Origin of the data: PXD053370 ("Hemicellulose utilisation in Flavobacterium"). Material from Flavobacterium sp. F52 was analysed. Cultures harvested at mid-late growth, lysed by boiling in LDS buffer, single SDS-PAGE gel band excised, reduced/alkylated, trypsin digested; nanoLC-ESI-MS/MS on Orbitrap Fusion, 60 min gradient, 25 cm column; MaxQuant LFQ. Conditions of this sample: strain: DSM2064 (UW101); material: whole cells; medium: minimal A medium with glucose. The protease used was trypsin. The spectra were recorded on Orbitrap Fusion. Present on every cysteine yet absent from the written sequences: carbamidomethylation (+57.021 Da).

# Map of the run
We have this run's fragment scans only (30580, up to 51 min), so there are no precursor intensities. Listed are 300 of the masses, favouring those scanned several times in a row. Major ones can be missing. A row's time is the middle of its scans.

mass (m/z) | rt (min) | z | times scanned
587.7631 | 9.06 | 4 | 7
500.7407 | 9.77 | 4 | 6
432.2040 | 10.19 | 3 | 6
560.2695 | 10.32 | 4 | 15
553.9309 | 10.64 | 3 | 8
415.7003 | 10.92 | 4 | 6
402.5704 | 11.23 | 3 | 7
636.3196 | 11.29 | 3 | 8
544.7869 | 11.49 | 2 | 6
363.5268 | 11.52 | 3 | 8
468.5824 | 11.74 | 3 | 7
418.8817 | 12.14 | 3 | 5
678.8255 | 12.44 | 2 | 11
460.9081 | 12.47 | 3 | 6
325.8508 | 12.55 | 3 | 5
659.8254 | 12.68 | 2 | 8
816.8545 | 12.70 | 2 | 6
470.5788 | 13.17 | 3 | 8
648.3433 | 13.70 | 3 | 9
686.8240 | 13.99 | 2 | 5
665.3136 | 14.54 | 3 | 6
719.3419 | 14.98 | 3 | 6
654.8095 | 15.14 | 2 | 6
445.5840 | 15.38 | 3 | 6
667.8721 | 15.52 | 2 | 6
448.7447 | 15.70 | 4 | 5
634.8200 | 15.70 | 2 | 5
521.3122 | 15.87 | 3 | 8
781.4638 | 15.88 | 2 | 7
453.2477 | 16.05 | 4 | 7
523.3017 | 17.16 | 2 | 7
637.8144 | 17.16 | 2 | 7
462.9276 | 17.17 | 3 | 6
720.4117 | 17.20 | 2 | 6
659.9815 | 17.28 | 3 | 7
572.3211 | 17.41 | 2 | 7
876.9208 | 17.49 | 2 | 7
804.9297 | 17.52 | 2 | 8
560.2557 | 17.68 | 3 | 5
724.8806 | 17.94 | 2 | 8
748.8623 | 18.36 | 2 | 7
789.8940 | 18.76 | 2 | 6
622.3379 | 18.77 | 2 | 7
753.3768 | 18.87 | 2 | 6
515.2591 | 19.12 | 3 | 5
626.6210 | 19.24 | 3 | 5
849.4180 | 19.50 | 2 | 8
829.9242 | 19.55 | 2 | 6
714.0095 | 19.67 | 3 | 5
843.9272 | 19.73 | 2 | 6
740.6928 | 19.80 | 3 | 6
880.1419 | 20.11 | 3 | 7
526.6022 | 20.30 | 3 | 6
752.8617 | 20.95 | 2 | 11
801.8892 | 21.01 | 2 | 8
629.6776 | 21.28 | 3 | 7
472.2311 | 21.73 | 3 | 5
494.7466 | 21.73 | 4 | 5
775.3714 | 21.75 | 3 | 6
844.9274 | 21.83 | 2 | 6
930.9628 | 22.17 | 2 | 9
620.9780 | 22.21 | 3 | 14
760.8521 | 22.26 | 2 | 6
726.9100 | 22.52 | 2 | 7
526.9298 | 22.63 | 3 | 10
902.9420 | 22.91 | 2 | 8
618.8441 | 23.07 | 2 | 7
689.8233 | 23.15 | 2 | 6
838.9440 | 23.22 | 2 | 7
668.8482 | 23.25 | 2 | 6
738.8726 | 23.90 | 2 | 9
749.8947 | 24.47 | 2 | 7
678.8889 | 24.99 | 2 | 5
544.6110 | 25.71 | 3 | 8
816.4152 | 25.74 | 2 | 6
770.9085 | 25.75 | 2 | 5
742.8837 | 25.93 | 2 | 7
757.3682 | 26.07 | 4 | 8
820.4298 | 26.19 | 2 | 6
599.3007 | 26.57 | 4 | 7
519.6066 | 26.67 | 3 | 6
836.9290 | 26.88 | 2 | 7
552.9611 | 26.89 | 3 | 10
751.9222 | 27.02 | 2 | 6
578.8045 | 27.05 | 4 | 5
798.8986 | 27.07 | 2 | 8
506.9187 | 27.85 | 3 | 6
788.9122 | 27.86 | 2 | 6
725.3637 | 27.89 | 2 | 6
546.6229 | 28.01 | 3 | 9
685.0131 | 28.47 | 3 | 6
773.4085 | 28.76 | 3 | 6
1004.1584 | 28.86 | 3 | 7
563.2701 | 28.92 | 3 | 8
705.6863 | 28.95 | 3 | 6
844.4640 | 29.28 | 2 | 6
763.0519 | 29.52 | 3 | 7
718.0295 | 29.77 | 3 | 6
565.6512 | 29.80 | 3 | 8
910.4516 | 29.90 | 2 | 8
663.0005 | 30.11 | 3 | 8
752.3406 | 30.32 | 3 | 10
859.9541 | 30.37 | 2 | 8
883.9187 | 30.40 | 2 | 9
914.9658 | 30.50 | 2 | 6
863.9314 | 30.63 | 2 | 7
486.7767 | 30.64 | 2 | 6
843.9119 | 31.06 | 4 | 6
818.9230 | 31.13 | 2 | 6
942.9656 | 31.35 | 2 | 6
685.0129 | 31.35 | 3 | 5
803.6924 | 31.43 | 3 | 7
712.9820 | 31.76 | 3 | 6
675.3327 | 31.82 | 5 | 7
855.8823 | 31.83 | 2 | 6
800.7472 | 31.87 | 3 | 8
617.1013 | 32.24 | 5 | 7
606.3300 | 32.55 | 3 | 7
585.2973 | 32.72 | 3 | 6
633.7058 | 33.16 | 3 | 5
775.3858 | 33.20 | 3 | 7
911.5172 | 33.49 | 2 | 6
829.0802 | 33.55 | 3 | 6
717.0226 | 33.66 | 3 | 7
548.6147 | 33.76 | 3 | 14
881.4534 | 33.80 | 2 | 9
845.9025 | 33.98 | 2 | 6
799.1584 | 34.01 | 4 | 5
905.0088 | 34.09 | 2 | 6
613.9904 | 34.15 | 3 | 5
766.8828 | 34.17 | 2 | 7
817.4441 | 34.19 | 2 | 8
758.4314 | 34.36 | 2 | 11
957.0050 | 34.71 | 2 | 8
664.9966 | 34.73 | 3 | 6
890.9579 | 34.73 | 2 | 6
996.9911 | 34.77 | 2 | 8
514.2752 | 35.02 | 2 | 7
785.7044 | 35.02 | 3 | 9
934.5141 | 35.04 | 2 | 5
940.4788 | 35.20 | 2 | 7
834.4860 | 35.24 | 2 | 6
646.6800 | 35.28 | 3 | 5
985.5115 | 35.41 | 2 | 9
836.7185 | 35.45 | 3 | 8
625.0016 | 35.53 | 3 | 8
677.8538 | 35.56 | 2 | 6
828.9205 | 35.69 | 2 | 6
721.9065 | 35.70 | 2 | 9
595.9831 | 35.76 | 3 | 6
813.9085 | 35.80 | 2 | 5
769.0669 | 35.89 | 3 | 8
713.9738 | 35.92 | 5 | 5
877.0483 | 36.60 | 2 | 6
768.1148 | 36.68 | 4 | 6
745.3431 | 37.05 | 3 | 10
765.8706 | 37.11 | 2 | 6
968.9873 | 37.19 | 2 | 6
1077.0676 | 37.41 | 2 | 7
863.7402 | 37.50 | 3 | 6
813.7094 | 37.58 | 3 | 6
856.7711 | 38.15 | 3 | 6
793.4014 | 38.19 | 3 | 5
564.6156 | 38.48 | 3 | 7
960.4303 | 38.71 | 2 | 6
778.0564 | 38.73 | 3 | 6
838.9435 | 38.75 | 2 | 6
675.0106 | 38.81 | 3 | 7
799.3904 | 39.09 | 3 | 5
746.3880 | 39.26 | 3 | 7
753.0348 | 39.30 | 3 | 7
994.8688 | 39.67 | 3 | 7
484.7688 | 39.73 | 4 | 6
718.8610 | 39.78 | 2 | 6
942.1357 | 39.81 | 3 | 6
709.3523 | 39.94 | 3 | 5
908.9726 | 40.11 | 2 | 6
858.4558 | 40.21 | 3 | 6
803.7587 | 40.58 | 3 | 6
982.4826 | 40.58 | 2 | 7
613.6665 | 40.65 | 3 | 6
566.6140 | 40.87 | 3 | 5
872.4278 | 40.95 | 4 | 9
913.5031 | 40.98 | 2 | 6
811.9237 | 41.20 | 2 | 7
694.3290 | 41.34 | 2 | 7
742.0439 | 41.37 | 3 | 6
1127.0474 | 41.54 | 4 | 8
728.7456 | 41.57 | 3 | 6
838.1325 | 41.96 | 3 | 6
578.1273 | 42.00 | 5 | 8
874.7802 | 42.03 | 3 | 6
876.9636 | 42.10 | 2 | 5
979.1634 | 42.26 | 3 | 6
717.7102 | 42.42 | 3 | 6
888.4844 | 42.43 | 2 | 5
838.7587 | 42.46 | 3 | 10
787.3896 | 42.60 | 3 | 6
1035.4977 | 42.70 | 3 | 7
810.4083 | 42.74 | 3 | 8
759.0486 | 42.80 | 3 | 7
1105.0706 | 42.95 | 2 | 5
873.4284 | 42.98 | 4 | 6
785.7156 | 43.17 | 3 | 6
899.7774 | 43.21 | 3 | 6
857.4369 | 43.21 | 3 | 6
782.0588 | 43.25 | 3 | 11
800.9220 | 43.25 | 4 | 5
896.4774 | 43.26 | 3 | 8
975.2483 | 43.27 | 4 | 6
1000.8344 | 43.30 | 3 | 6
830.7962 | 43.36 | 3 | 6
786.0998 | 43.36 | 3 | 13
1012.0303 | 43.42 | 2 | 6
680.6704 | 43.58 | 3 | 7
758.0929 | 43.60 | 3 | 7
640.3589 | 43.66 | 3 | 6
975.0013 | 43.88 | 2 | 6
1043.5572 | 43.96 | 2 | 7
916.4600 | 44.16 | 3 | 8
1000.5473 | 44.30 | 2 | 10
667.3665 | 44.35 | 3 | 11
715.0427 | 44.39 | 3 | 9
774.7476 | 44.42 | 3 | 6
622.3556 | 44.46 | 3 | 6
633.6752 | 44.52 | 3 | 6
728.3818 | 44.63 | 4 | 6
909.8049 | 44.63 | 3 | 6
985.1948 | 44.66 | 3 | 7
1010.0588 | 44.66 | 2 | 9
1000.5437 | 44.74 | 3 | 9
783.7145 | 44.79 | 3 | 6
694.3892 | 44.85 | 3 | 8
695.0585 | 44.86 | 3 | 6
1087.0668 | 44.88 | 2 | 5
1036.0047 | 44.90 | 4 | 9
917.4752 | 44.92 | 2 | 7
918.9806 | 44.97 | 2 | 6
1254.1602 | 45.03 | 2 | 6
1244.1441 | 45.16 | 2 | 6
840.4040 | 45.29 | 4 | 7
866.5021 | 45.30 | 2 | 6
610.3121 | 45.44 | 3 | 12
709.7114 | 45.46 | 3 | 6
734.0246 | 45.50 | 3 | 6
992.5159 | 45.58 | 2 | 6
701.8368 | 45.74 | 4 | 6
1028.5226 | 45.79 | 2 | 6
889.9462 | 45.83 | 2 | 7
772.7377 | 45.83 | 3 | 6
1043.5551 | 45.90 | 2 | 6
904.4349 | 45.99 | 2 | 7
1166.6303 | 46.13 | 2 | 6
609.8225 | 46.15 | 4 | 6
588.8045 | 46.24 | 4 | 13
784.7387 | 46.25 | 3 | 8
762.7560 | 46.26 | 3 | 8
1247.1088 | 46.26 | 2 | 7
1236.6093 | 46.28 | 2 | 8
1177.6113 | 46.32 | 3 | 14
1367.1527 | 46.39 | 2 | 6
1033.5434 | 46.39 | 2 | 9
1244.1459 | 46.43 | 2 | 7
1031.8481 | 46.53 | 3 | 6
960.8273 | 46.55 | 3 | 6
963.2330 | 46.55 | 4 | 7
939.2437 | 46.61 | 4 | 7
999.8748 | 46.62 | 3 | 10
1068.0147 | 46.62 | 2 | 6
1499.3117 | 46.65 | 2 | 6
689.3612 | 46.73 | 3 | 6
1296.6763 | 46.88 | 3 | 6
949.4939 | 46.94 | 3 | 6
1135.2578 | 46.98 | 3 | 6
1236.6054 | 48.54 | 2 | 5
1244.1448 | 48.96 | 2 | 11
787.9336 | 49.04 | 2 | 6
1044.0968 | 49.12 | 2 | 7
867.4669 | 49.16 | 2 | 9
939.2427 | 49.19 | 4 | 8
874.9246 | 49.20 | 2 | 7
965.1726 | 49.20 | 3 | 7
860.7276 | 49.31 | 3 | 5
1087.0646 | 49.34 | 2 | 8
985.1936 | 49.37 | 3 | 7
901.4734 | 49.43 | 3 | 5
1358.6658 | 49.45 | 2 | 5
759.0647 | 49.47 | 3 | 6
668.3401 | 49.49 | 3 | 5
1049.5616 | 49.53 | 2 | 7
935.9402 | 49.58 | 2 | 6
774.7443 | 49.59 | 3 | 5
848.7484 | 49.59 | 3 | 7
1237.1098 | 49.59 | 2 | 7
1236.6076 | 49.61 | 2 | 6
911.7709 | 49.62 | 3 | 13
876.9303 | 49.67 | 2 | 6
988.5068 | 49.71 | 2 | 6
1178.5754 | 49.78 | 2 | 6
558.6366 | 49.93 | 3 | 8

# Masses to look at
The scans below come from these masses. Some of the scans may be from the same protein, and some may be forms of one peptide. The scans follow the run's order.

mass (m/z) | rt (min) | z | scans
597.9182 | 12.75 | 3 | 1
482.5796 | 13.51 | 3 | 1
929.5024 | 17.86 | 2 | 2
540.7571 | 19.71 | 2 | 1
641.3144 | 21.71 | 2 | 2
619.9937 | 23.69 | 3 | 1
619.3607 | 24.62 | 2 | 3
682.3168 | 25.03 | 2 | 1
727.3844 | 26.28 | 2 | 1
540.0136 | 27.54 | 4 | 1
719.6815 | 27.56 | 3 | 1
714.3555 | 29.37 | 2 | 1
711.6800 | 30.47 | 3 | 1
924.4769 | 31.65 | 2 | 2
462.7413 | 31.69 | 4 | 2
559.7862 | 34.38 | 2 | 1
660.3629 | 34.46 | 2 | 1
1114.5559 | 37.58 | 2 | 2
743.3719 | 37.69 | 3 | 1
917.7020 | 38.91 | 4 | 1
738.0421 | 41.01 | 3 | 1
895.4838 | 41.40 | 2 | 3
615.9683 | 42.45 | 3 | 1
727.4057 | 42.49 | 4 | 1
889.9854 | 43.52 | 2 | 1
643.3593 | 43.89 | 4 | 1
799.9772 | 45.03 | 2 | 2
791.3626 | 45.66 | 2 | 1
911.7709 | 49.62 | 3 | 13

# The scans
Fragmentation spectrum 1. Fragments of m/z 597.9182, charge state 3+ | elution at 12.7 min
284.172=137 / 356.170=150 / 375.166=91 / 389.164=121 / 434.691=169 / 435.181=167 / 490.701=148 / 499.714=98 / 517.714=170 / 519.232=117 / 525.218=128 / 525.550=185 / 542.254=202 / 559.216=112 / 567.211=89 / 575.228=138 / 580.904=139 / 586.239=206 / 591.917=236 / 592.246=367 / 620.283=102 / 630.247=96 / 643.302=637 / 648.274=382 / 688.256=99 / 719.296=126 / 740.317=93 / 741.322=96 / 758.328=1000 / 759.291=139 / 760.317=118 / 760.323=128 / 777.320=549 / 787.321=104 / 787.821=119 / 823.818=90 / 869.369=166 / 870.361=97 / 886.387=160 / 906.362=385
Peak identities:
m/z 284.172: y2
m/z 356.170: b3
m/z 389.164: b6++
m/z 434.691: y7-H2O++
m/z 435.181: y7-NH3++
m/z 517.714: b8++
m/z 519.232: b4
m/z 525.218: y12+++
m/z 525.550: y12+++ M+1
m/z 542.254: y4
m/z 559.216: int. HYEE
m/z 575.228: b9++
m/z 591.917: parent-H2O+++
m/z 592.246: parent-NH3+++
m/z 620.283: a5
m/z 643.302: y5
m/z 648.274: b5
m/z 740.317: y6-H2O
m/z 758.328: y6
m/z 777.320: b6
m/z 787.321: y12++
m/z 787.821: y12++ M+1
m/z 869.369: y7-NH3
m/z 886.387: y7
m/z 906.362: b7
Peptide: FAHYEEEQDTEEHK [very high, 99%]

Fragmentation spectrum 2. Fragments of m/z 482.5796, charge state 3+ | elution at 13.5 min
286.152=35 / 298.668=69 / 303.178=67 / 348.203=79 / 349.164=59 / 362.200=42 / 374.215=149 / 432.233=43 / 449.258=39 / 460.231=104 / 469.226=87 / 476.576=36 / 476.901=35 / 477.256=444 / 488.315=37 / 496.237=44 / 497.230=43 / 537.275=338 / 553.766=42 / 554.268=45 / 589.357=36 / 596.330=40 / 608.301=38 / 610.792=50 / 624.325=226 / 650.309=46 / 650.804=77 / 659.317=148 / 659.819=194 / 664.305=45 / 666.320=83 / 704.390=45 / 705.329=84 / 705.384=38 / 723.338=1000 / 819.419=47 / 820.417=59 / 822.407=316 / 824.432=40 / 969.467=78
Peak identities:
m/z 286.152: y2-NH3
m/z 303.178: y2
m/z 349.164: int. PNH
m/z 362.200: b6++
m/z 374.215: y3
m/z 449.258: a4
m/z 460.231: b4-NH3
m/z 476.576: parent-H2O+++
m/z 476.901: parent-NH3+++
m/z 477.256: b4
m/z 537.275: y4
m/z 553.766: y9++
m/z 554.268: y9++ M+1
m/z 596.330: a5
m/z 610.792: y10++
m/z 624.325: b5
m/z 650.309: y11-H2O++
m/z 650.804: y11-NH3++
m/z 659.317: y11++
m/z 659.819: y11++ M+1
m/z 666.320: y5
m/z 705.329: y6-H2O
m/z 705.384: b6-H2O
m/z 723.338: y6
m/z 822.407: y7
m/z 969.467: y8
Peptide: KPNHFVGEYAQR [very high, 99%]

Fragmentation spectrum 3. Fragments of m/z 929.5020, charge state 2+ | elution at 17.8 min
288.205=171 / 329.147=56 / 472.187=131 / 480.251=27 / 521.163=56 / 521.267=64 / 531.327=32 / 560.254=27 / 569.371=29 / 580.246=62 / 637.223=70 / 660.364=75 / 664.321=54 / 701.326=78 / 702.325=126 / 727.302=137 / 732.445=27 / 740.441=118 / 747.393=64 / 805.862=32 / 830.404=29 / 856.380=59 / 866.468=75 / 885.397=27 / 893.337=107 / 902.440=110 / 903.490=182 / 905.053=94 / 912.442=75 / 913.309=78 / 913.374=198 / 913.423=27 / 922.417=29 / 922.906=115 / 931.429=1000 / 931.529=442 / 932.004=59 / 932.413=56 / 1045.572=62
Peak identities:
m/z 288.205: y2
m/z 531.327: y4
m/z 660.364: y5
m/z 747.393: y6
m/z 903.490: y8
Peptide: KLQQQIESGVSEKDIR [high, 90%]

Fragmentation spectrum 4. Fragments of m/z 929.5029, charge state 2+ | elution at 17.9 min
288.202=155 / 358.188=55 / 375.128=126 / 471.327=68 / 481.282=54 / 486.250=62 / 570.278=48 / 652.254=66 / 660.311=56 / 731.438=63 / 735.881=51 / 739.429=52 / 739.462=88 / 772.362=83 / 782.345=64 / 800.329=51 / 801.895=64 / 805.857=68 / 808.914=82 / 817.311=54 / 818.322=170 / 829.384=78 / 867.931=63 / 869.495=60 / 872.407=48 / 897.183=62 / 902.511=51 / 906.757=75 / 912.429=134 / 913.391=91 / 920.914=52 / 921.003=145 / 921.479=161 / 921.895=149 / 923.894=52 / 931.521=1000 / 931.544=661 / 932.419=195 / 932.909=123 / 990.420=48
Peak identities:
m/z 288.202: y2
m/z 481.282: b4-NH3
m/z 735.881: y13-H2O++
m/z 808.914: y14++
m/z 921.003: parent-NH3++
Peptide: KLQQQIESGVSEKDIR [low, 60%]

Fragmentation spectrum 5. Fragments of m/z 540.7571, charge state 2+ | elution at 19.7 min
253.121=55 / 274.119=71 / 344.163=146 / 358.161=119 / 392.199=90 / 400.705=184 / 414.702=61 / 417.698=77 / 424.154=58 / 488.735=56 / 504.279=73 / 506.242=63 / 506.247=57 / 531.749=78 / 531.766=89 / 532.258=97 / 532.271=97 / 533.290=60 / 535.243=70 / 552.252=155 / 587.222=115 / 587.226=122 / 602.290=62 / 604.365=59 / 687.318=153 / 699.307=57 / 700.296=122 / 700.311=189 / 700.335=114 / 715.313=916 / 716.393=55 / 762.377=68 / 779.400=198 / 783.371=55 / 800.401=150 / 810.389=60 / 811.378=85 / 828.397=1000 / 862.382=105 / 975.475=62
Peak identities:
m/z 253.121: y2
m/z 358.161: b6++
m/z 414.702: b7++
m/z 424.154: int. HGND
m/z 531.749: parent-H2O++
m/z 552.252: b5
m/z 687.318: a6
m/z 715.313: b6
m/z 800.401: a7
m/z 810.389: b7-H2O
m/z 811.378: b7-NH3
m/z 828.397: b7
m/z 975.475: b8
Peptide: KHGNDYIFS [high, 95%]

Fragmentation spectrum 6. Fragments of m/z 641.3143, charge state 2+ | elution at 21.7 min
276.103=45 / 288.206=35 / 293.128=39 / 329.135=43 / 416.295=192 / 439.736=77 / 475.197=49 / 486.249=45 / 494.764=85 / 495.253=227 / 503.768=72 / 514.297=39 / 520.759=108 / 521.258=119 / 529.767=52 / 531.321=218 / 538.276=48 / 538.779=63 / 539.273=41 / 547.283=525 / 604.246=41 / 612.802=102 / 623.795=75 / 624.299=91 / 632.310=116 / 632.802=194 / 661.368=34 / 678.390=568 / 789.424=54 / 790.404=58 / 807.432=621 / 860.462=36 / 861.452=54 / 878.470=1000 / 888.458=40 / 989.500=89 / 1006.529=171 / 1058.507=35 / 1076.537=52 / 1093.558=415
Peak identities:
m/z 276.103: b3
m/z 288.206: y2
m/z 416.295: y3
m/z 439.736: y7++
m/z 475.197: b5
m/z 494.764: y8-H2O++
m/z 495.253: y8-NH3++
m/z 503.768: y8++
m/z 514.297: y4-NH3
m/z 531.321: y4
m/z 538.276: y9-H2O++
m/z 538.779: y9-H2O++ M+1
m/z 547.283: y9++
m/z 612.802: y10++
m/z 632.310: parent-H2O++
m/z 632.802: parent-NH3++
m/z 661.368: y5-NH3
m/z 678.390: y5
m/z 789.424: y6-H2O
m/z 790.404: y6-NH3
m/z 807.432: y6
m/z 860.462: y7-H2O
m/z 861.452: y7-NH3
m/z 878.470: y7
m/z 989.500: y8-NH3
m/z 1006.529: y8
m/z 1076.537: y9-NH3
m/z 1093.558: y9
Peptide: GMSQAEFDKLR [very high, 99%]

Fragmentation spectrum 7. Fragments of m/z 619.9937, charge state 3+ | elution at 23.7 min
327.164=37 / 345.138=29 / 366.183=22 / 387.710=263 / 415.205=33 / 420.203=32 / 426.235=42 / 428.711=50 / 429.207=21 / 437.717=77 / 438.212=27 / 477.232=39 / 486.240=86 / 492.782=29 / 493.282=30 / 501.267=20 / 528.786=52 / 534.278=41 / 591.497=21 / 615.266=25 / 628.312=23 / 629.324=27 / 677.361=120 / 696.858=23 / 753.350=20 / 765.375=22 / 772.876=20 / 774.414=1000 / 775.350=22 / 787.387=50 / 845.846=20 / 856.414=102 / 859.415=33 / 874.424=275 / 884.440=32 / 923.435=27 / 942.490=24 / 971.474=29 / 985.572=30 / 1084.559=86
Peak identities:
m/z 327.164: int. PGAT
m/z 345.138: int. TDQ
m/z 387.710: y8++
m/z 426.235: int. PGATV
m/z 428.711: b9-H2O++
m/z 429.207: b9-NH3++
m/z 437.717: b9++
m/z 477.232: b10-H2O++
m/z 486.240: b10++
m/z 492.782: y10++
m/z 493.282: y10++ M+1
m/z 501.267: b5
m/z 534.278: b11-NH3++
m/z 629.324: b6
m/z 677.361: y7
m/z 696.858: b15-H2O++
m/z 774.414: y8
m/z 787.387: b8
m/z 856.414: b9-H2O
m/z 874.424: b9
m/z 971.474: b10
m/z 1084.559: b11
Peptide: GKVTDQTGSPLPGATVMAK [high, 90%]

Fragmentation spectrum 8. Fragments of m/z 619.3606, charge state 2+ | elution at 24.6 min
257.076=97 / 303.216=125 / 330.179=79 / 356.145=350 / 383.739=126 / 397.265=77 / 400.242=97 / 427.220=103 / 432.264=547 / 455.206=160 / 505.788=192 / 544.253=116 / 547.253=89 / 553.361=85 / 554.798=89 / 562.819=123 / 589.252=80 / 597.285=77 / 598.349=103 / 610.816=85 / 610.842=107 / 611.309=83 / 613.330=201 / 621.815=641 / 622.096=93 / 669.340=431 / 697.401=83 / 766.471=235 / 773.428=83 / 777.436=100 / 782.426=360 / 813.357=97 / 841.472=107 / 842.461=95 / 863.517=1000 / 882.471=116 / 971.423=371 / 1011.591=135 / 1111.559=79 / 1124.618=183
Peak identities:
m/z 303.216: y2
m/z 383.739: y6++
m/z 432.264: y7++
m/z 505.788: y8++
m/z 553.361: y4
m/z 562.819: y9++
m/z 610.842: parent-NH3++
m/z 766.471: y6
m/z 863.517: y7
m/z 1124.618: y9
Peptide: INFPNVLHKR [very high, 99%]

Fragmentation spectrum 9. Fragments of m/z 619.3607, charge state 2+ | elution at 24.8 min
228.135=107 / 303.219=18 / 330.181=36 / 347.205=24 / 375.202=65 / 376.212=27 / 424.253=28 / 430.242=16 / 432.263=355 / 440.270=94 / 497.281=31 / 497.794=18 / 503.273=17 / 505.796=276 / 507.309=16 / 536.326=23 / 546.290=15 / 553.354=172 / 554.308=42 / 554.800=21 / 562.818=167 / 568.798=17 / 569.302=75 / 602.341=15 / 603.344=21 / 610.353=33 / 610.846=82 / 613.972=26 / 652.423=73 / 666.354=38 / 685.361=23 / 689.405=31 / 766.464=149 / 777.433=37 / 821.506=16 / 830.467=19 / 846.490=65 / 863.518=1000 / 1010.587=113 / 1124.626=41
The same precursor as scan 8 and at about the same time. Shared peaks include that scan's y4, y6, y7, y7++, y8++, y9 and y9++.
Peak identities:
m/z 228.135: b2
m/z 347.205: a3
m/z 375.202: b3
m/z 424.253: int. PNVL
m/z 432.263: y7++
m/z 440.270: y3
m/z 497.281: y8-NH3++
m/z 505.796: y8++
m/z 536.326: y4-NH3
m/z 553.354: y4
m/z 554.308: y9-NH3++
m/z 562.818: y9++
m/z 610.353: parent-H2O++
m/z 610.846: parent-NH3++
m/z 652.423: y5
m/z 685.361: b6
m/z 689.405: int. PNVLHK
m/z 766.464: y6
m/z 846.490: y7-NH3
m/z 863.518: y7
m/z 1010.587: y8
m/z 1124.626: y9
Peptide: INFPNVLHKR [very high, 99%]

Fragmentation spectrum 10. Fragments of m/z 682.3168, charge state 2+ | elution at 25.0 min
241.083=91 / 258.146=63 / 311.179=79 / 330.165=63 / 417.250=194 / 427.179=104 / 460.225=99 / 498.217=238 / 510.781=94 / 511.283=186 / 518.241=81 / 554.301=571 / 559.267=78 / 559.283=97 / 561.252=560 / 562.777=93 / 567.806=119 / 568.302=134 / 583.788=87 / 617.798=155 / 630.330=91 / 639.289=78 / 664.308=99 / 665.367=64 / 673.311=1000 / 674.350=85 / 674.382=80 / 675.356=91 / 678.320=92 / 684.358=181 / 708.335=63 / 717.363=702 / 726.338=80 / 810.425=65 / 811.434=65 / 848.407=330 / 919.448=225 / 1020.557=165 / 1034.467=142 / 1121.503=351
Peak identities:
m/z 330.165: b3
m/z 417.250: y3
m/z 427.179: b4-H2O
m/z 460.225: y7++
m/z 498.217: b5-H2O
m/z 554.301: y4
m/z 561.252: y9++
m/z 617.798: y10++
m/z 673.311: parent-H2O++
m/z 717.363: y5
m/z 848.407: y6
m/z 919.448: y7
m/z 1034.467: y8
m/z 1121.503: y9
Peptide: ELSDAMYHIER [very high, 99%]
Protein: DNA polymerase III gamma/tau subunits-like protein (NU08_0580, A0A444W233, Flavobacterium anhuiense)

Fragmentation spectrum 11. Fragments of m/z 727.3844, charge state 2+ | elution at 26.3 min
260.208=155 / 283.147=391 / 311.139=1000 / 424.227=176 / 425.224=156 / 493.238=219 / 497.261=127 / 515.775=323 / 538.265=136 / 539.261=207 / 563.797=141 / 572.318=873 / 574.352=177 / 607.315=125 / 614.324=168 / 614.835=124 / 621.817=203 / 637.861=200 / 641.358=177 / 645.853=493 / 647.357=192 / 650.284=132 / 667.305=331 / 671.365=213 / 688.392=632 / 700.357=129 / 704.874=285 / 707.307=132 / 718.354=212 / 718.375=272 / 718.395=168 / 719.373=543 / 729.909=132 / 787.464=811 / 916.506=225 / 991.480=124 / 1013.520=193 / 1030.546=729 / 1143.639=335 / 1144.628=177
Peak identities:
m/z 283.147: a2
m/z 311.139: b2
m/z 424.227: b3
m/z 515.775: y9++
m/z 538.265: b4
m/z 572.318: y10++
m/z 574.352: y5
m/z 645.853: y11++
m/z 650.284: b5-NH3
m/z 667.305: b5
m/z 671.365: y6-NH3
m/z 688.392: y6
m/z 718.375: parent-H2O++
m/z 787.464: y7
m/z 916.506: y8
m/z 1013.520: y9-NH3
m/z 1030.546: y9
m/z 1143.639: y10
Peptide: YFINEVNADKIK [very high, 99%]

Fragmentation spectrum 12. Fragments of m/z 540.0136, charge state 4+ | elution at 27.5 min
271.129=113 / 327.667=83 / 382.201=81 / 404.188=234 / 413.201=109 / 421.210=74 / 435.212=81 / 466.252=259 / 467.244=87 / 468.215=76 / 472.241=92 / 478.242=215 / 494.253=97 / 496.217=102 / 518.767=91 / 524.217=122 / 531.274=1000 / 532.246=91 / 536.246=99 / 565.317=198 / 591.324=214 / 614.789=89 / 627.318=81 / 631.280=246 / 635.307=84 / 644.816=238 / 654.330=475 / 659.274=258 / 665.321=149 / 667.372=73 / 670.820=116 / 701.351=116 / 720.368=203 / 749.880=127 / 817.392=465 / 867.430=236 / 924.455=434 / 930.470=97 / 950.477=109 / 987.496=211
Peak identities:
m/z 271.129: y4++
m/z 327.667: y5++
m/z 404.188: y3
m/z 413.201: int. PISD
m/z 435.212: b7++
m/z 478.242: int. KDHP
m/z 494.253: y8++
m/z 524.217: y4-NH3
m/z 536.246: b9++
m/z 631.280: a5
m/z 644.816: y11++
m/z 654.330: y5
m/z 659.274: b5
m/z 665.321: y17+++
m/z 670.820: b12++
m/z 701.351: y12++
m/z 749.880: y13++
m/z 817.392: y6
m/z 867.430: y15-NH3++
m/z 930.470: y7
m/z 987.496: y8
Peptide: YDKDHPISDVGLYLHNDR [very high, 99%]

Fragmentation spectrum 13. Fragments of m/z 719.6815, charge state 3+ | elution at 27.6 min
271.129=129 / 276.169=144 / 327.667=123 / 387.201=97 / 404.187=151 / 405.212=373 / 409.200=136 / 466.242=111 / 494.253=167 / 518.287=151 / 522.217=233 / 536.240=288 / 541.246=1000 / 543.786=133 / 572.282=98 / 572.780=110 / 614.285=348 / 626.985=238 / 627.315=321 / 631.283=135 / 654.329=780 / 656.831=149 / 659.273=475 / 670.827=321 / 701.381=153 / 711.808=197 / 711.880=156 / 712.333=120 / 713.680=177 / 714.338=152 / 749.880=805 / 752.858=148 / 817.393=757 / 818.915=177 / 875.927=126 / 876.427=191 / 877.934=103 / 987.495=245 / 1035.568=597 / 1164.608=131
Same neutral mass as scan 12, in a different charge state and at about the same time. The peaks in common include that scan's y3, y4++, y5, y5++, y6, y8, y8++ and y13++.
Peak identities:
m/z 271.129: y4++
m/z 327.667: y5++
m/z 404.187: y3
m/z 409.200: y6++
m/z 494.253: y8++
m/z 522.217: b4
m/z 536.240: b9++
m/z 541.246: y4
m/z 543.786: y9++
m/z 614.285: b11++
m/z 626.985: y16+++
m/z 627.315: y16+++ M+1
m/z 631.283: a5
m/z 654.329: y5
m/z 659.273: b5
m/z 670.827: b12++
m/z 713.680: parent-H2O+++
m/z 749.880: y13++
m/z 817.393: y6
m/z 875.927: y15++
m/z 876.427: y15++ M+1
m/z 987.495: y8
Peptide: YDKDHPISDVGLYLHNDR [very high, 99%]

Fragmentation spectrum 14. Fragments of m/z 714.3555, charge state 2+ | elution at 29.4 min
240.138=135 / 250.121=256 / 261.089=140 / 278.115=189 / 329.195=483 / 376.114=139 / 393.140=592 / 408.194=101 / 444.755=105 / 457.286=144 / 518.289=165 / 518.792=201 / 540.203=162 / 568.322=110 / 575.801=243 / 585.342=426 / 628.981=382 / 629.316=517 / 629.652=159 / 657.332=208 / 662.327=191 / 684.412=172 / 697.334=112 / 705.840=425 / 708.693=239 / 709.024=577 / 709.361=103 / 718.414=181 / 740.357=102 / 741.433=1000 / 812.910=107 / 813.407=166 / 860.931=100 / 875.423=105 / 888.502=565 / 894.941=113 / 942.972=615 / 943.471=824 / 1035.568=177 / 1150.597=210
Peak identities:
m/z 250.121: a2
m/z 261.089: b2-NH3
m/z 278.115: b2
m/z 329.195: y3
m/z 376.114: b3-NH3
m/z 393.140: b3
m/z 444.755: y8++
m/z 457.286: y4
m/z 518.289: y9++
m/z 518.792: y9++ M+1
m/z 540.203: b4
m/z 568.322: y5-NH3
m/z 575.801: y10++
m/z 585.342: y5
m/z 657.332: y11++
m/z 684.412: y6
m/z 705.840: parent-NH3++
m/z 741.433: y7
m/z 888.502: y8
m/z 1035.568: y9
m/z 1150.597: y10
Peptide: NYDFFGVQKPGR [very high, 99%]

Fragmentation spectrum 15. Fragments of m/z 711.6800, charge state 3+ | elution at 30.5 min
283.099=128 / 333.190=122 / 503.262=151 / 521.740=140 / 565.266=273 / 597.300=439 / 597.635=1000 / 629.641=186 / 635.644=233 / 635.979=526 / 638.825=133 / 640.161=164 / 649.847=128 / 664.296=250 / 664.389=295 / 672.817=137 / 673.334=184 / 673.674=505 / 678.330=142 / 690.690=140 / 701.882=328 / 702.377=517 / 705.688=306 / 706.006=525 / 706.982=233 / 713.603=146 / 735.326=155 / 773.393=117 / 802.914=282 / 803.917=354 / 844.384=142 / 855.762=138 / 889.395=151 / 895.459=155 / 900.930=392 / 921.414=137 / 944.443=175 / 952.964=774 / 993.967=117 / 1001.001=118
Peak identities:
m/z 333.190: y2
m/z 565.266: b10++
m/z 597.300: y15+++
m/z 635.644: y16+++
m/z 635.979: y16+++ M+1
m/z 664.389: y5
m/z 701.882: y11++
m/z 702.377: y11++ M+1
m/z 705.688: parent-H2O+++
m/z 706.006: parent-NH3+++
m/z 735.326: b13++
m/z 802.914: y13++
m/z 844.384: b15++
m/z 895.459: y15++
m/z 900.930: b16++
m/z 944.443: y16-NH3++
m/z 952.964: y16++
m/z 993.967: b17++
m/z 1001.001: y17-NH3++
Peptide: DLDGQSDKRNPQDFALWK [very high, 99%]
Protein: Cysteine--tRNA ligase (cysS, A0A444VYD5, Flavobacterium anhuiense)

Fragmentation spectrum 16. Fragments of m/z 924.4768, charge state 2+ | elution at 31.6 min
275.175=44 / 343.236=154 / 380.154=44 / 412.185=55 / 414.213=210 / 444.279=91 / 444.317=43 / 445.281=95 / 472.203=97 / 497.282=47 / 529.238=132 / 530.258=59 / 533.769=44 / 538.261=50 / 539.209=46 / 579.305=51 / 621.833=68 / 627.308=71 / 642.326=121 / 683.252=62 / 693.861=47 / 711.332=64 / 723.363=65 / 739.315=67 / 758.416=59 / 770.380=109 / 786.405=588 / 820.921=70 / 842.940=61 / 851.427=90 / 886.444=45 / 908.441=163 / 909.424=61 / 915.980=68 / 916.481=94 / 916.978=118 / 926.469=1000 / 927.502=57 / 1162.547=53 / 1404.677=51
Peak identities:
m/z 343.236: y3
m/z 414.213: b3
m/z 444.279: y4
m/z 472.203: int. DLQD
m/z 529.238: b4
m/z 642.326: b5
m/z 770.380: b6
m/z 786.405: y13++
m/z 842.940: y14++
m/z 851.427: b14++
m/z 1404.677: b11
Peptide: YIHDLQDYIKDTPVK [very high, 99%]

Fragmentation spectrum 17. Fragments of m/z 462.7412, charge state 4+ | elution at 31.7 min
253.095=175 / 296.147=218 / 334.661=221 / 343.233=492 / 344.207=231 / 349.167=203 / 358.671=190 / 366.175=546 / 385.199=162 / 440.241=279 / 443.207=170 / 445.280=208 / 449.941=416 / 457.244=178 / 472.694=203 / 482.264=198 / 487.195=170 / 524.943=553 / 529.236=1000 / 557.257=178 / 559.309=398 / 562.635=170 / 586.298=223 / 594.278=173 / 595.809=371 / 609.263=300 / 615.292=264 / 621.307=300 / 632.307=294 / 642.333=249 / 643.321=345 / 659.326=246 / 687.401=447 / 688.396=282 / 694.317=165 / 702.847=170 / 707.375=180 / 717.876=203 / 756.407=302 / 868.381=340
The same neutral mass as scan 16, in a different charge state and at about the same time. Recurring here: that scan's b4, b5 and y3.
Peak identities:
m/z 343.233: y3
m/z 344.207: y6++
m/z 366.175: int. IHD
m/z 443.207: b7++
m/z 529.236: b4
m/z 559.309: y5
m/z 642.333: b5
m/z 687.401: y6
m/z 702.847: b11++
m/z 717.876: y12++
m/z 868.381: b7-NH3
Peptide: YIHDLQDYIKDTPVK [very high, 99%]

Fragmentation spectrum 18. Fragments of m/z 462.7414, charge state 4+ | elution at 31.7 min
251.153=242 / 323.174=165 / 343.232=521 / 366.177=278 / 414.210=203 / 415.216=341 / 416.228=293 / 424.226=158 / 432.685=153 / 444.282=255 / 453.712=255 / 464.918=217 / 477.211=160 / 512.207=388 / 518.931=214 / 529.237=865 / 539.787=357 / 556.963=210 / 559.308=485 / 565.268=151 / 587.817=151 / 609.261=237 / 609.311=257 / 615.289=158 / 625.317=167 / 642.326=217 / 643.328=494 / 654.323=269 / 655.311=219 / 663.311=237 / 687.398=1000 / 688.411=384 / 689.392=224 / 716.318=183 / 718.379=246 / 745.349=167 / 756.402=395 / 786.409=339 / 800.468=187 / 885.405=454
Same precursor as scan 17 and at about the same time. Recurring here: scan 17's b4, b5, y3, y5 and y6.
Peak identities:
m/z 343.232: y3
m/z 366.177: int. IHD
m/z 414.210: b3
m/z 444.282: y4
m/z 529.237: b4
m/z 539.787: y9++
m/z 559.308: y5
m/z 642.326: b5
m/z 687.398: y6
m/z 786.409: y13++
m/z 800.468: y7
m/z 885.405: b7
Peptide: YIHDLQDYIKDTPVK [very high, 99%]

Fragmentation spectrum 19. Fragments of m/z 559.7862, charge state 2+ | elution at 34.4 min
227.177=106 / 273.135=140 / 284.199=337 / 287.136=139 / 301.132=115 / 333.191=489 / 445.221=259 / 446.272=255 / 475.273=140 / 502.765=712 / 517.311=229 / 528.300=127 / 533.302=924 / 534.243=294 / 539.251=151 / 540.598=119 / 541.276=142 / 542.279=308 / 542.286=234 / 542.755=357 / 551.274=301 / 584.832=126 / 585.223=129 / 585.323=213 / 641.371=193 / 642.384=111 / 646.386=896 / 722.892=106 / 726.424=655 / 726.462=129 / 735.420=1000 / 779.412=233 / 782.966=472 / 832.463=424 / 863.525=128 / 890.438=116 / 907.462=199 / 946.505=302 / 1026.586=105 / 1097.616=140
Peak identities:
m/z 333.191: y2
m/z 446.272: y3
m/z 502.765: y8++
m/z 517.311: y4
m/z 551.274: parent-NH3++
m/z 585.223: b5-NH3
m/z 779.412: y6
m/z 890.438: y7-NH3
m/z 907.462: y7
Peptide: NPQDFALWK [very high, 99%]
Protein: Cysteine--tRNA ligase (cysS, A0A444VYD5, Flavobacterium anhuiense)

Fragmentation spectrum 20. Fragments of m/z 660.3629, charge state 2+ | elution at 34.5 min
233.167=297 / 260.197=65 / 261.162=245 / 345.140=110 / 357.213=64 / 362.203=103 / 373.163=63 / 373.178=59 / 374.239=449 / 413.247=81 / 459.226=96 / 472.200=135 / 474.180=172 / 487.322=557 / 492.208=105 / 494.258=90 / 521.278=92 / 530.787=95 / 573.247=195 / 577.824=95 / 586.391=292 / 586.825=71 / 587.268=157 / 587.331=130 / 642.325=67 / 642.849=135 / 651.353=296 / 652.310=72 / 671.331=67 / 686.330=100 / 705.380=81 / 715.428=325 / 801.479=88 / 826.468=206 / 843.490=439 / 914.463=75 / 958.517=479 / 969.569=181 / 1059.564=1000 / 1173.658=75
Peak identities:
m/z 233.167: a2
m/z 260.197: y2
m/z 261.162: b2
m/z 345.140: int. TDQ
m/z 357.213: y3-NH3
m/z 362.203: b3
m/z 374.239: y3
m/z 413.247: y7-H2O++
m/z 459.226: b4-H2O
m/z 472.200: int. DQEV
m/z 474.180: int. TDQE
m/z 487.322: y4
m/z 521.278: y9-H2O++
m/z 577.824: y10-H2O++
m/z 586.391: y5
m/z 586.825: y10++
m/z 651.353: parent-H2O++
m/z 715.428: y6
m/z 826.468: y7-NH3
m/z 843.490: y7
m/z 958.517: y8
m/z 1059.564: y9
Peptide: FLTDQEVINLK [very high, 99%]

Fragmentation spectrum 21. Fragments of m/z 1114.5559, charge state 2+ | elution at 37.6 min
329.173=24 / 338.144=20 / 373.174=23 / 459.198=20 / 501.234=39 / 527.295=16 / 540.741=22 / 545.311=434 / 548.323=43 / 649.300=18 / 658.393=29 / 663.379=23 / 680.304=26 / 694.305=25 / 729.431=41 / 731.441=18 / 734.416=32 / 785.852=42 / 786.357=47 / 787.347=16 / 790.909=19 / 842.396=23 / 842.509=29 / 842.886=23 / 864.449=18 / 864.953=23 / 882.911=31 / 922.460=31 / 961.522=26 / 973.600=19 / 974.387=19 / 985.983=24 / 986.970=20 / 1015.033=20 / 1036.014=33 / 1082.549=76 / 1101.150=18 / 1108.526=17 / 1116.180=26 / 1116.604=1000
Peak identities:
m/z 501.234: b5
m/z 545.311: y5
m/z 658.393: y6
m/z 729.431: y7
m/z 785.852: b14++
m/z 786.357: b14++ M+1
m/z 790.909: y14++
m/z 842.396: b15++
m/z 842.509: y8
m/z 864.449: y15++
m/z 864.953: y15++ M+1
m/z 985.983: y17++
m/z 1082.549: parent-CH4SO++
Peptide: SAVQDFKNEM[Oxidation]GYIAIPVMAK [high, 90%]
Protein: Outer membrane protein beta-barrel domain-containing protein (BB050_02377, A0AAC9D0F6, Flavobacterium anhuiense)

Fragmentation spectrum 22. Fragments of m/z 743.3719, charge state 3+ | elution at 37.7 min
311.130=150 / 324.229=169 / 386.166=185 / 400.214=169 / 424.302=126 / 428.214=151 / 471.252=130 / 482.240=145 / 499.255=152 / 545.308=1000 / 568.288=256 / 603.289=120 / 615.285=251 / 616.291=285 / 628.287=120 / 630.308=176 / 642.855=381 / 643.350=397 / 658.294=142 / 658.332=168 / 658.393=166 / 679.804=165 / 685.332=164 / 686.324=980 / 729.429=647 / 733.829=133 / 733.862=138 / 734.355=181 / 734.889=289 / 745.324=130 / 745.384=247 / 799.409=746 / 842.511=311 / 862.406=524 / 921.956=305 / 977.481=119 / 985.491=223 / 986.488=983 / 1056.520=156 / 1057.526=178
Same neutral mass as scan 21, at another charge and at about the same time. The peaks in common include scan 21's y5, y6, y7 and y8.
Peak identities:
m/z 545.308: y5
m/z 658.393: y6
m/z 729.429: y7
m/z 842.511: y8
m/z 921.956: y16++
m/z 977.481: y17-NH3++
Peptide: SAVQDFKNEM[Oxidation]GYIAIPVMAK [high, 90%]
Protein: Outer membrane protein beta-barrel domain-containing protein (BB050_02377, A0AAC9D0F6, Flavobacterium anhuiense)
Probably co-isolated: IGEQAWIAYYNR, 2+, precursor 742.37. Ions: b4 428.214, y4 615.285, y5 686.324, y6 799.409, y7 985.491, y8 1056.520

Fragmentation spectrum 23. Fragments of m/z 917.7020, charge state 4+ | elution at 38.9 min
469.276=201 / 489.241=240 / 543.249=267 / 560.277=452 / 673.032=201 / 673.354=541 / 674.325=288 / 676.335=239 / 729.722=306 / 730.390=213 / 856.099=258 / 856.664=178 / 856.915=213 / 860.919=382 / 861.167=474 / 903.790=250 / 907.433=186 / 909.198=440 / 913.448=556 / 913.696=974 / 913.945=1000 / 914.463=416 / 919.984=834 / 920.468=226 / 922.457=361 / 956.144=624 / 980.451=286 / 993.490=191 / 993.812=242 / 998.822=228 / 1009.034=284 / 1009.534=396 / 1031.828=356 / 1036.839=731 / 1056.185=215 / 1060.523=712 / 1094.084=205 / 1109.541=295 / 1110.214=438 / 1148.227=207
Peak identities:
m/z 469.276: y9++
m/z 489.241: b5
m/z 543.249: b6-NH3
m/z 560.277: b6
m/z 673.032: y19+++
m/z 674.325: b7
m/z 729.722: y21+++
m/z 860.919: y33++++
m/z 861.167: y33++++ M+1
m/z 913.448: parent-NH3++++
m/z 913.696: parent-NH3++++ M+1
m/z 913.945: parent-NH3++++ M+2
m/z 922.457: y27+++
m/z 956.144: y28+++
m/z 980.451: b29+++
m/z 998.822: y29+++
m/z 1009.034: y19++
m/z 1009.534: y19++ M+1
m/z 1036.839: y30+++
m/z 1060.523: y31+++
m/z 1094.084: y21++
m/z 1109.541: y32+++
Peptide: AGVNFANQTGGSDFDGISVDKEGITSYHAGLVAELK [high, 85%] / AGVNFANQTGGSDFNGISVDKEGITSYHAGLVAELK isolated at M+1 [very low, 5%]
Protein: Outer membrane protein beta-barrel domain-containing protein (BB050_02377, A0AAC9D0F6, Flavobacterium anhuiense)

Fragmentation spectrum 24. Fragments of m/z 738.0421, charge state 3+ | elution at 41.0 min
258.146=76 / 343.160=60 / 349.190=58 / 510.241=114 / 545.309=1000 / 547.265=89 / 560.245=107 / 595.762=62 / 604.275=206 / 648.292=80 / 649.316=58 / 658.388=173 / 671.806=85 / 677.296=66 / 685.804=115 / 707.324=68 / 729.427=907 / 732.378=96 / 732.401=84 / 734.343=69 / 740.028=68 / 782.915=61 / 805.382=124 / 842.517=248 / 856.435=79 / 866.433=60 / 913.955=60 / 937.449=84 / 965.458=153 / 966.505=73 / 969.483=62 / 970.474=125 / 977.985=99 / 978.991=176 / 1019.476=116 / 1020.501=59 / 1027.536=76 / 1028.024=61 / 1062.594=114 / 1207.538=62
Relative to scan 22, this peptide measures about 15.99 Da lighter. The peaks in common include that scan's y5, y6, y7 and y8. Shifted by that mass, divided by the ion's charge: scan 22's y16++ to 913.955.
Peak identities:
m/z 258.146: b3
m/z 343.160: int. VQD
m/z 349.190: y3
m/z 510.241: b9++
m/z 545.309: y5
m/z 595.762: b11-NH3++
m/z 604.275: b11++
m/z 648.292: b6
m/z 658.388: y6
m/z 677.296: b12-NH3++
m/z 685.804: b12++
m/z 729.427: y7
m/z 732.378: parent-NH3+++
m/z 782.915: y14++
m/z 842.517: y8
m/z 856.435: y15++
m/z 913.955: y16++
m/z 969.483: y17-NH3++
m/z 977.985: y17++
m/z 1019.476: b9
m/z 1027.536: y18++
m/z 1062.594: y10
m/z 1207.538: b11
Peptide: SAVQDFKNEMGYIAIPVMAK [very high, 99%]
Protein: Outer membrane protein beta-barrel domain-containing protein (BB050_02377, A0AAC9D0F6, Flavobacterium anhuiense)

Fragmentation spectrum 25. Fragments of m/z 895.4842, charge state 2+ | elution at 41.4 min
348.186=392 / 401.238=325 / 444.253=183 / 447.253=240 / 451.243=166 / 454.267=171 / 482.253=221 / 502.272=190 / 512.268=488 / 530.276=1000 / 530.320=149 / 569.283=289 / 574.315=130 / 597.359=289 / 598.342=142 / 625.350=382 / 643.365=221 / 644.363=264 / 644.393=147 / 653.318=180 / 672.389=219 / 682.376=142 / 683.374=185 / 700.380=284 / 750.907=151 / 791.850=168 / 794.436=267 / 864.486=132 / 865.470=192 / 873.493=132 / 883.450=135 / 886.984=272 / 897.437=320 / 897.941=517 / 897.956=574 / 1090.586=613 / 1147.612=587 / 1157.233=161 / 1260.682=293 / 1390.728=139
Peak identities:
m/z 348.186: y3
m/z 401.238: b4
m/z 447.253: y4
m/z 512.268: b5-H2O
m/z 530.276: b5
m/z 574.315: y11++
m/z 625.350: b6-H2O
m/z 643.365: b6
m/z 672.389: a7
m/z 682.376: b7-H2O
m/z 700.380: b7
m/z 794.436: y7
m/z 865.470: y8
m/z 886.984: parent-NH3++
m/z 1090.586: y10
m/z 1147.612: y11
m/z 1260.682: y12
Peptide: SLSLELGPQASFLVSNK [very high, 99%]
Protein: Outer membrane protein beta-barrel domain-containing protein (BB050_02377, A0AAC9D0F6, Flavobacterium anhuiense)

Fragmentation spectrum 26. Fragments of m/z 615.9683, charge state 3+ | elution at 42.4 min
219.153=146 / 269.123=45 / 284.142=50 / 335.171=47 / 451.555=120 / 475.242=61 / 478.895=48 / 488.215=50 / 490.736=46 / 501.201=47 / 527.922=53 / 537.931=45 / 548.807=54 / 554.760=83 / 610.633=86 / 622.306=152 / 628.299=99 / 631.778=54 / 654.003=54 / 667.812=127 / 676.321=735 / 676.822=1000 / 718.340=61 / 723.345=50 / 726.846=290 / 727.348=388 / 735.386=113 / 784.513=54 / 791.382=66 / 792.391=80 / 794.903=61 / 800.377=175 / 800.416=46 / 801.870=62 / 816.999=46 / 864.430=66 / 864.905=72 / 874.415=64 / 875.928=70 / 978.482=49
Peak identities:
m/z 475.242: y3
m/z 488.215: int. PFEN
m/z 622.306: y4
m/z 667.812: y10-NH3++
m/z 676.321: y10++
m/z 676.822: y10++ M+1
m/z 718.340: y11-NH3++
m/z 726.846: y11++
m/z 727.348: y11++ M+1
m/z 735.386: y5
m/z 791.382: y12-H2O++
m/z 800.377: y12++
m/z 864.430: y6
m/z 864.905: y13-H2O++
m/z 978.482: y7
Peptide: VFFTPFENEIFHYR [very high, 99%]

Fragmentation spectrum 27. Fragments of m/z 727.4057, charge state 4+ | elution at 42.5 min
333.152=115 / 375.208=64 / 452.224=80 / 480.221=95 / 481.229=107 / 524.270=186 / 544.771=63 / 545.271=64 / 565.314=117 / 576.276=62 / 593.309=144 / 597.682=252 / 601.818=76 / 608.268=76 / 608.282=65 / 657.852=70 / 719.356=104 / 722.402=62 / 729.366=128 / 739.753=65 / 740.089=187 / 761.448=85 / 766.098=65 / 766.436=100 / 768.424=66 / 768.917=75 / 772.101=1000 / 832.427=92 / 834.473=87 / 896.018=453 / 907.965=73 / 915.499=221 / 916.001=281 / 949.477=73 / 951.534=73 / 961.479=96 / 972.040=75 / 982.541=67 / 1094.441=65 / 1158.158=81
Peak identities:
m/z 333.152: b3
m/z 452.224: a4
m/z 480.221: b4
m/z 524.270: int. PPSIE
m/z 565.314: a5
m/z 576.276: b5-NH3
m/z 593.309: b5
m/z 597.682: y16+++
m/z 739.753: y20+++
m/z 761.448: y13++
m/z 772.101: y21+++
m/z 896.018: y16++
m/z 951.534: y17-H2O++
Peptide: AFNFLPPSIEPTATGHIIEQIEIIKK [low, 60%]
Protein: Cysteine--tRNA ligase (cysS, A0A444VYD5, Flavobacterium anhuiense), if the peptide is right

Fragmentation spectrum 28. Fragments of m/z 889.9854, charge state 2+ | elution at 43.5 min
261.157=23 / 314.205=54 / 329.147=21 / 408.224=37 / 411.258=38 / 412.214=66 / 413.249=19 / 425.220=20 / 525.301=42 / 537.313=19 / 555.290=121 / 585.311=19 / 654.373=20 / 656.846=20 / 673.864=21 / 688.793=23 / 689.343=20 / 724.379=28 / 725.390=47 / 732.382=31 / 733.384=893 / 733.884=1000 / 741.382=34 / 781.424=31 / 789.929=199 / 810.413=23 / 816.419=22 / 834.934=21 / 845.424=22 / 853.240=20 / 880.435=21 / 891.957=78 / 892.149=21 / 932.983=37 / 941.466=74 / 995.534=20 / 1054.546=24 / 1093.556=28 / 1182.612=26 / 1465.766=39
Peak identities:
m/z 261.157: y2
m/z 314.205: b3
m/z 408.224: y3
m/z 411.258: b4
m/z 412.214: int. PVSQ
m/z 525.301: int. PVSQL
m/z 555.290: y4
m/z 733.384: y13++
m/z 733.884: y13++ M+1
m/z 741.382: y6
m/z 781.424: y14-NH3++
m/z 789.929: y14++
m/z 941.466: y8
m/z 1054.546: y9
m/z 1182.612: y10
m/z 1465.766: y13
Peptide: SIIPVSQLEASVFFNK [very high, 99%]

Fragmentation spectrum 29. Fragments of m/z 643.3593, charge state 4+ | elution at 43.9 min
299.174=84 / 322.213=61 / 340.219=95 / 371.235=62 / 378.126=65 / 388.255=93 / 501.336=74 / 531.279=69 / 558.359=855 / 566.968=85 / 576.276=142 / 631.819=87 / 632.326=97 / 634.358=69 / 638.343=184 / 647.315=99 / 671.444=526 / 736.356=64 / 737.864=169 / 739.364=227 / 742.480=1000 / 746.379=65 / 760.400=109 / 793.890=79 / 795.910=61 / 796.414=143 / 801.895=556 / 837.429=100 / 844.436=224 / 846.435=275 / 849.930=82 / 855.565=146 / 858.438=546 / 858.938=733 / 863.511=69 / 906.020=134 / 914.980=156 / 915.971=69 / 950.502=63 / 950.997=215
Peak identities:
m/z 388.255: y3
m/z 501.336: y4
m/z 558.359: y5
m/z 576.276: b5
m/z 647.315: b6
m/z 671.444: y6
m/z 737.864: b13++
m/z 742.480: y7
m/z 760.400: b7
m/z 801.895: b14++
m/z 849.930: b15-NH3++
m/z 855.565: y8
m/z 858.438: b15++
m/z 858.938: b15++ M+1
m/z 906.020: y16++
m/z 914.980: b16++
m/z 950.502: b17++
Peptide: ADKNFALSDQIRDQLIALGIQLK [very high, 99%]
Protein: Cysteine--tRNA ligase (cysS, A0A444VYD5, Flavobacterium anhuiense)

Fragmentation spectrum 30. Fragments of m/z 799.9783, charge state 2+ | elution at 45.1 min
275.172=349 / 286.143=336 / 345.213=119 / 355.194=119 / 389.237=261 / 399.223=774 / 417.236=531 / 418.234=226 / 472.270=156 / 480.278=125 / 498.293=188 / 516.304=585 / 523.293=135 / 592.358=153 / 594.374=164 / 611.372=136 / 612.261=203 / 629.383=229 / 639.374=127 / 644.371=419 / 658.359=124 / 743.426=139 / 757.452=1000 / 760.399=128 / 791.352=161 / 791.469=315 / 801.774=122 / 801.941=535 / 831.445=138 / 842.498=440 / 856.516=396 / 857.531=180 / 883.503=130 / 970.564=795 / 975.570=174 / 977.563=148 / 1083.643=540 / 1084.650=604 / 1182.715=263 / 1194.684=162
Peak identities:
m/z 275.172: y3
m/z 286.143: b3-H2O
m/z 389.237: a4
m/z 399.223: b4-H2O
m/z 417.236: b4
m/z 498.293: b5-H2O
m/z 516.304: b5
m/z 611.372: b6-H2O
m/z 629.383: b6
m/z 644.371: y6
m/z 743.426: b7
m/z 757.452: y7
m/z 791.469: parent-NH3++
m/z 842.498: b8
m/z 856.516: y8
m/z 970.564: y9
m/z 1083.643: b10
m/z 1084.650: b10 M+1
m/z 1182.715: y11
m/z 1194.684: b11-NH3
Peptide: TTTIVLNVIQQLAGK [very high, 99%]
Protein: ATP-dependent RNA helicase RhlE (rhlE_2, A0AAC9D2T9, Flavobacterium anhuiense)

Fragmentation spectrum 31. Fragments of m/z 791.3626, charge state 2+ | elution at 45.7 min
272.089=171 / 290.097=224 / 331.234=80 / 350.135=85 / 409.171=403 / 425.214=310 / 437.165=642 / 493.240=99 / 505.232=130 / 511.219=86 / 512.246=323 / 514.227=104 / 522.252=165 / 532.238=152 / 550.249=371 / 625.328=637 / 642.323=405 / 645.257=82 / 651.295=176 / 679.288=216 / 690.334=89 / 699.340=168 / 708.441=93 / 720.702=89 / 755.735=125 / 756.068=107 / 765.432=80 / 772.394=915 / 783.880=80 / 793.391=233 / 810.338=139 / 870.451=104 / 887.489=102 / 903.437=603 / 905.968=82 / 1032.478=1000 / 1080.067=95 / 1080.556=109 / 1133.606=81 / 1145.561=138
Peak identities:
m/z 272.089: b3-H2O
m/z 290.097: b3
m/z 350.135: int. SDF
m/z 409.171: a4
m/z 425.214: y3
m/z 437.165: b4
m/z 512.246: y4
m/z 522.252: a5
m/z 532.238: b5-H2O
m/z 550.249: b5
m/z 625.328: y5
m/z 651.295: a6
m/z 679.288: b6
m/z 772.394: y6
m/z 810.338: b7
m/z 903.437: y7
m/z 1032.478: y8
m/z 1145.561: y9
Peptide: SSDFIEMFLSSYR [very high, 99%]

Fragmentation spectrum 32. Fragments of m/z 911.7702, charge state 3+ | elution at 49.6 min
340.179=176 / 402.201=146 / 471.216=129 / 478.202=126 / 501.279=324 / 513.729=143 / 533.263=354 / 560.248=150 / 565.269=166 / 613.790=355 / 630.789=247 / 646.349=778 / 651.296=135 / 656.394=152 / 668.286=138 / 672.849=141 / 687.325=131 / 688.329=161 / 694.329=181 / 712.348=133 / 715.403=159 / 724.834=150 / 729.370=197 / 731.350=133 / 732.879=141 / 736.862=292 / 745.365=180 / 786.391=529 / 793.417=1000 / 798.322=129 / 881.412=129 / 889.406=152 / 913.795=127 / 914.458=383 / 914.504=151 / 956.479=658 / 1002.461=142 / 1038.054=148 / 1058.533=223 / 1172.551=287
Peak identities:
m/z 471.216: b5-H2O
m/z 533.263: y5
m/z 646.349: y6
m/z 745.365: y13++
m/z 793.417: y7
m/z 798.322: b7-NH3
m/z 956.479: y8
m/z 1172.551: y10
Peptide: TSVNSYYASASLGFLDTYFIDATAR [high, 90%]

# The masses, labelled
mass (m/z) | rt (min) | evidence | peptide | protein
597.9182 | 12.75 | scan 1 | FAHYEEEQDTEEHK | -
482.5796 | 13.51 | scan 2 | KPNHFVGEYAQR | -
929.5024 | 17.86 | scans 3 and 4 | KLQQQIESGVSEKDIR | -
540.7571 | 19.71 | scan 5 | KHGNDYIFS | -
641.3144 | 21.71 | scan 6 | GMSQAEFDKLR | -
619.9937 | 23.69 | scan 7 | GKVTDQTGSPLPGATVMAK | -
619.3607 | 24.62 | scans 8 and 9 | INFPNVLHKR | -
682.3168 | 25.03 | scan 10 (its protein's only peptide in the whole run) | ELSDAMYHIER | DNA polymerase III gamma/tau subunits-like protein (A0A444W233) (rests on one peptide)
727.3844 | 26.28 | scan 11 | YFINEVNADKIK | -
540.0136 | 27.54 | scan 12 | YDKDHPISDVGLYLHNDR | -
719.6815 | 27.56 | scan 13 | YDKDHPISDVGLYLHNDR | -
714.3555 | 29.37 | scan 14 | NYDFFGVQKPGR | -
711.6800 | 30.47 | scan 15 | DLDGQSDKRNPQDFALWK | cysS
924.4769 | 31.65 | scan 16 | YIHDLQDYIKDTPVK | -
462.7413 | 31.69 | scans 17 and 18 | YIHDLQDYIKDTPVK | -
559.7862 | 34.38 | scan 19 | NPQDFALWK | cysS
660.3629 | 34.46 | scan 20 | FLTDQEVINLK | -
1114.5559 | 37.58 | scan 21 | SAVQDFKNEM[Oxidation]GYIAIPVMAK | Outer membrane protein beta-barrel domain-containing protein (A0AAC9D0F6)
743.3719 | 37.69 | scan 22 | SAVQDFKNEM[Oxidation]GYIAIPVMAK | Outer membrane protein beta-barrel domain-containing protein (A0AAC9D0F6)
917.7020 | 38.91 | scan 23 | AGVNFANQTGGSDFDGISVDKEGITSYHAGLVAELK | Outer membrane protein beta-barrel domain-containing protein (A0AAC9D0F6)
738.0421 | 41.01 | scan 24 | SAVQDFKNEMGYIAIPVMAK | Outer membrane protein beta-barrel domain-containing protein (A0AAC9D0F6)
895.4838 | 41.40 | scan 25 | SLSLELGPQASFLVSNK | Outer membrane protein beta-barrel domain-containing protein (A0AAC9D0F6)
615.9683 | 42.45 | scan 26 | VFFTPFENEIFHYR | -
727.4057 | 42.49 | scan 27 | AFNFLPPSIEPTATGHIIEQIEIIKK (uncertain) | cysS, if the peptide is right
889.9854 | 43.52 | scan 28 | SIIPVSQLEASVFFNK | -
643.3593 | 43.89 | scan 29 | ADKNFALSDQIRDQLIALGIQLK | cysS
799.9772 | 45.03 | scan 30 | TTTIVLNVIQQLAGK | ATP-dependent RNA helicase RhlE (A0AAC9D2T9)
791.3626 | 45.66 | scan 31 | SSDFIEMFLSSYR | -
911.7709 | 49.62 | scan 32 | TSVNSYYASASLGFLDTYFIDATAR | -

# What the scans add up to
- Scans 15, 19 and 29: 3 peptides of Cysteine--tRNA ligase (cysS, A0A444VYD5, Flavobacterium anhuiense). These scans cover residues 188-205 and 460-482 of its 493 residues. Scan 27 may belong here too.
- Scans 21, 22, 23, 24 and 25: 3 peptides of Outer membrane protein beta-barrel domain-containing protein (BB050_02377, A0AAC9D0F6, Flavobacterium anhuiense). These scans cover residues 29-64, 86-105 and 111-127 of its 186 residues.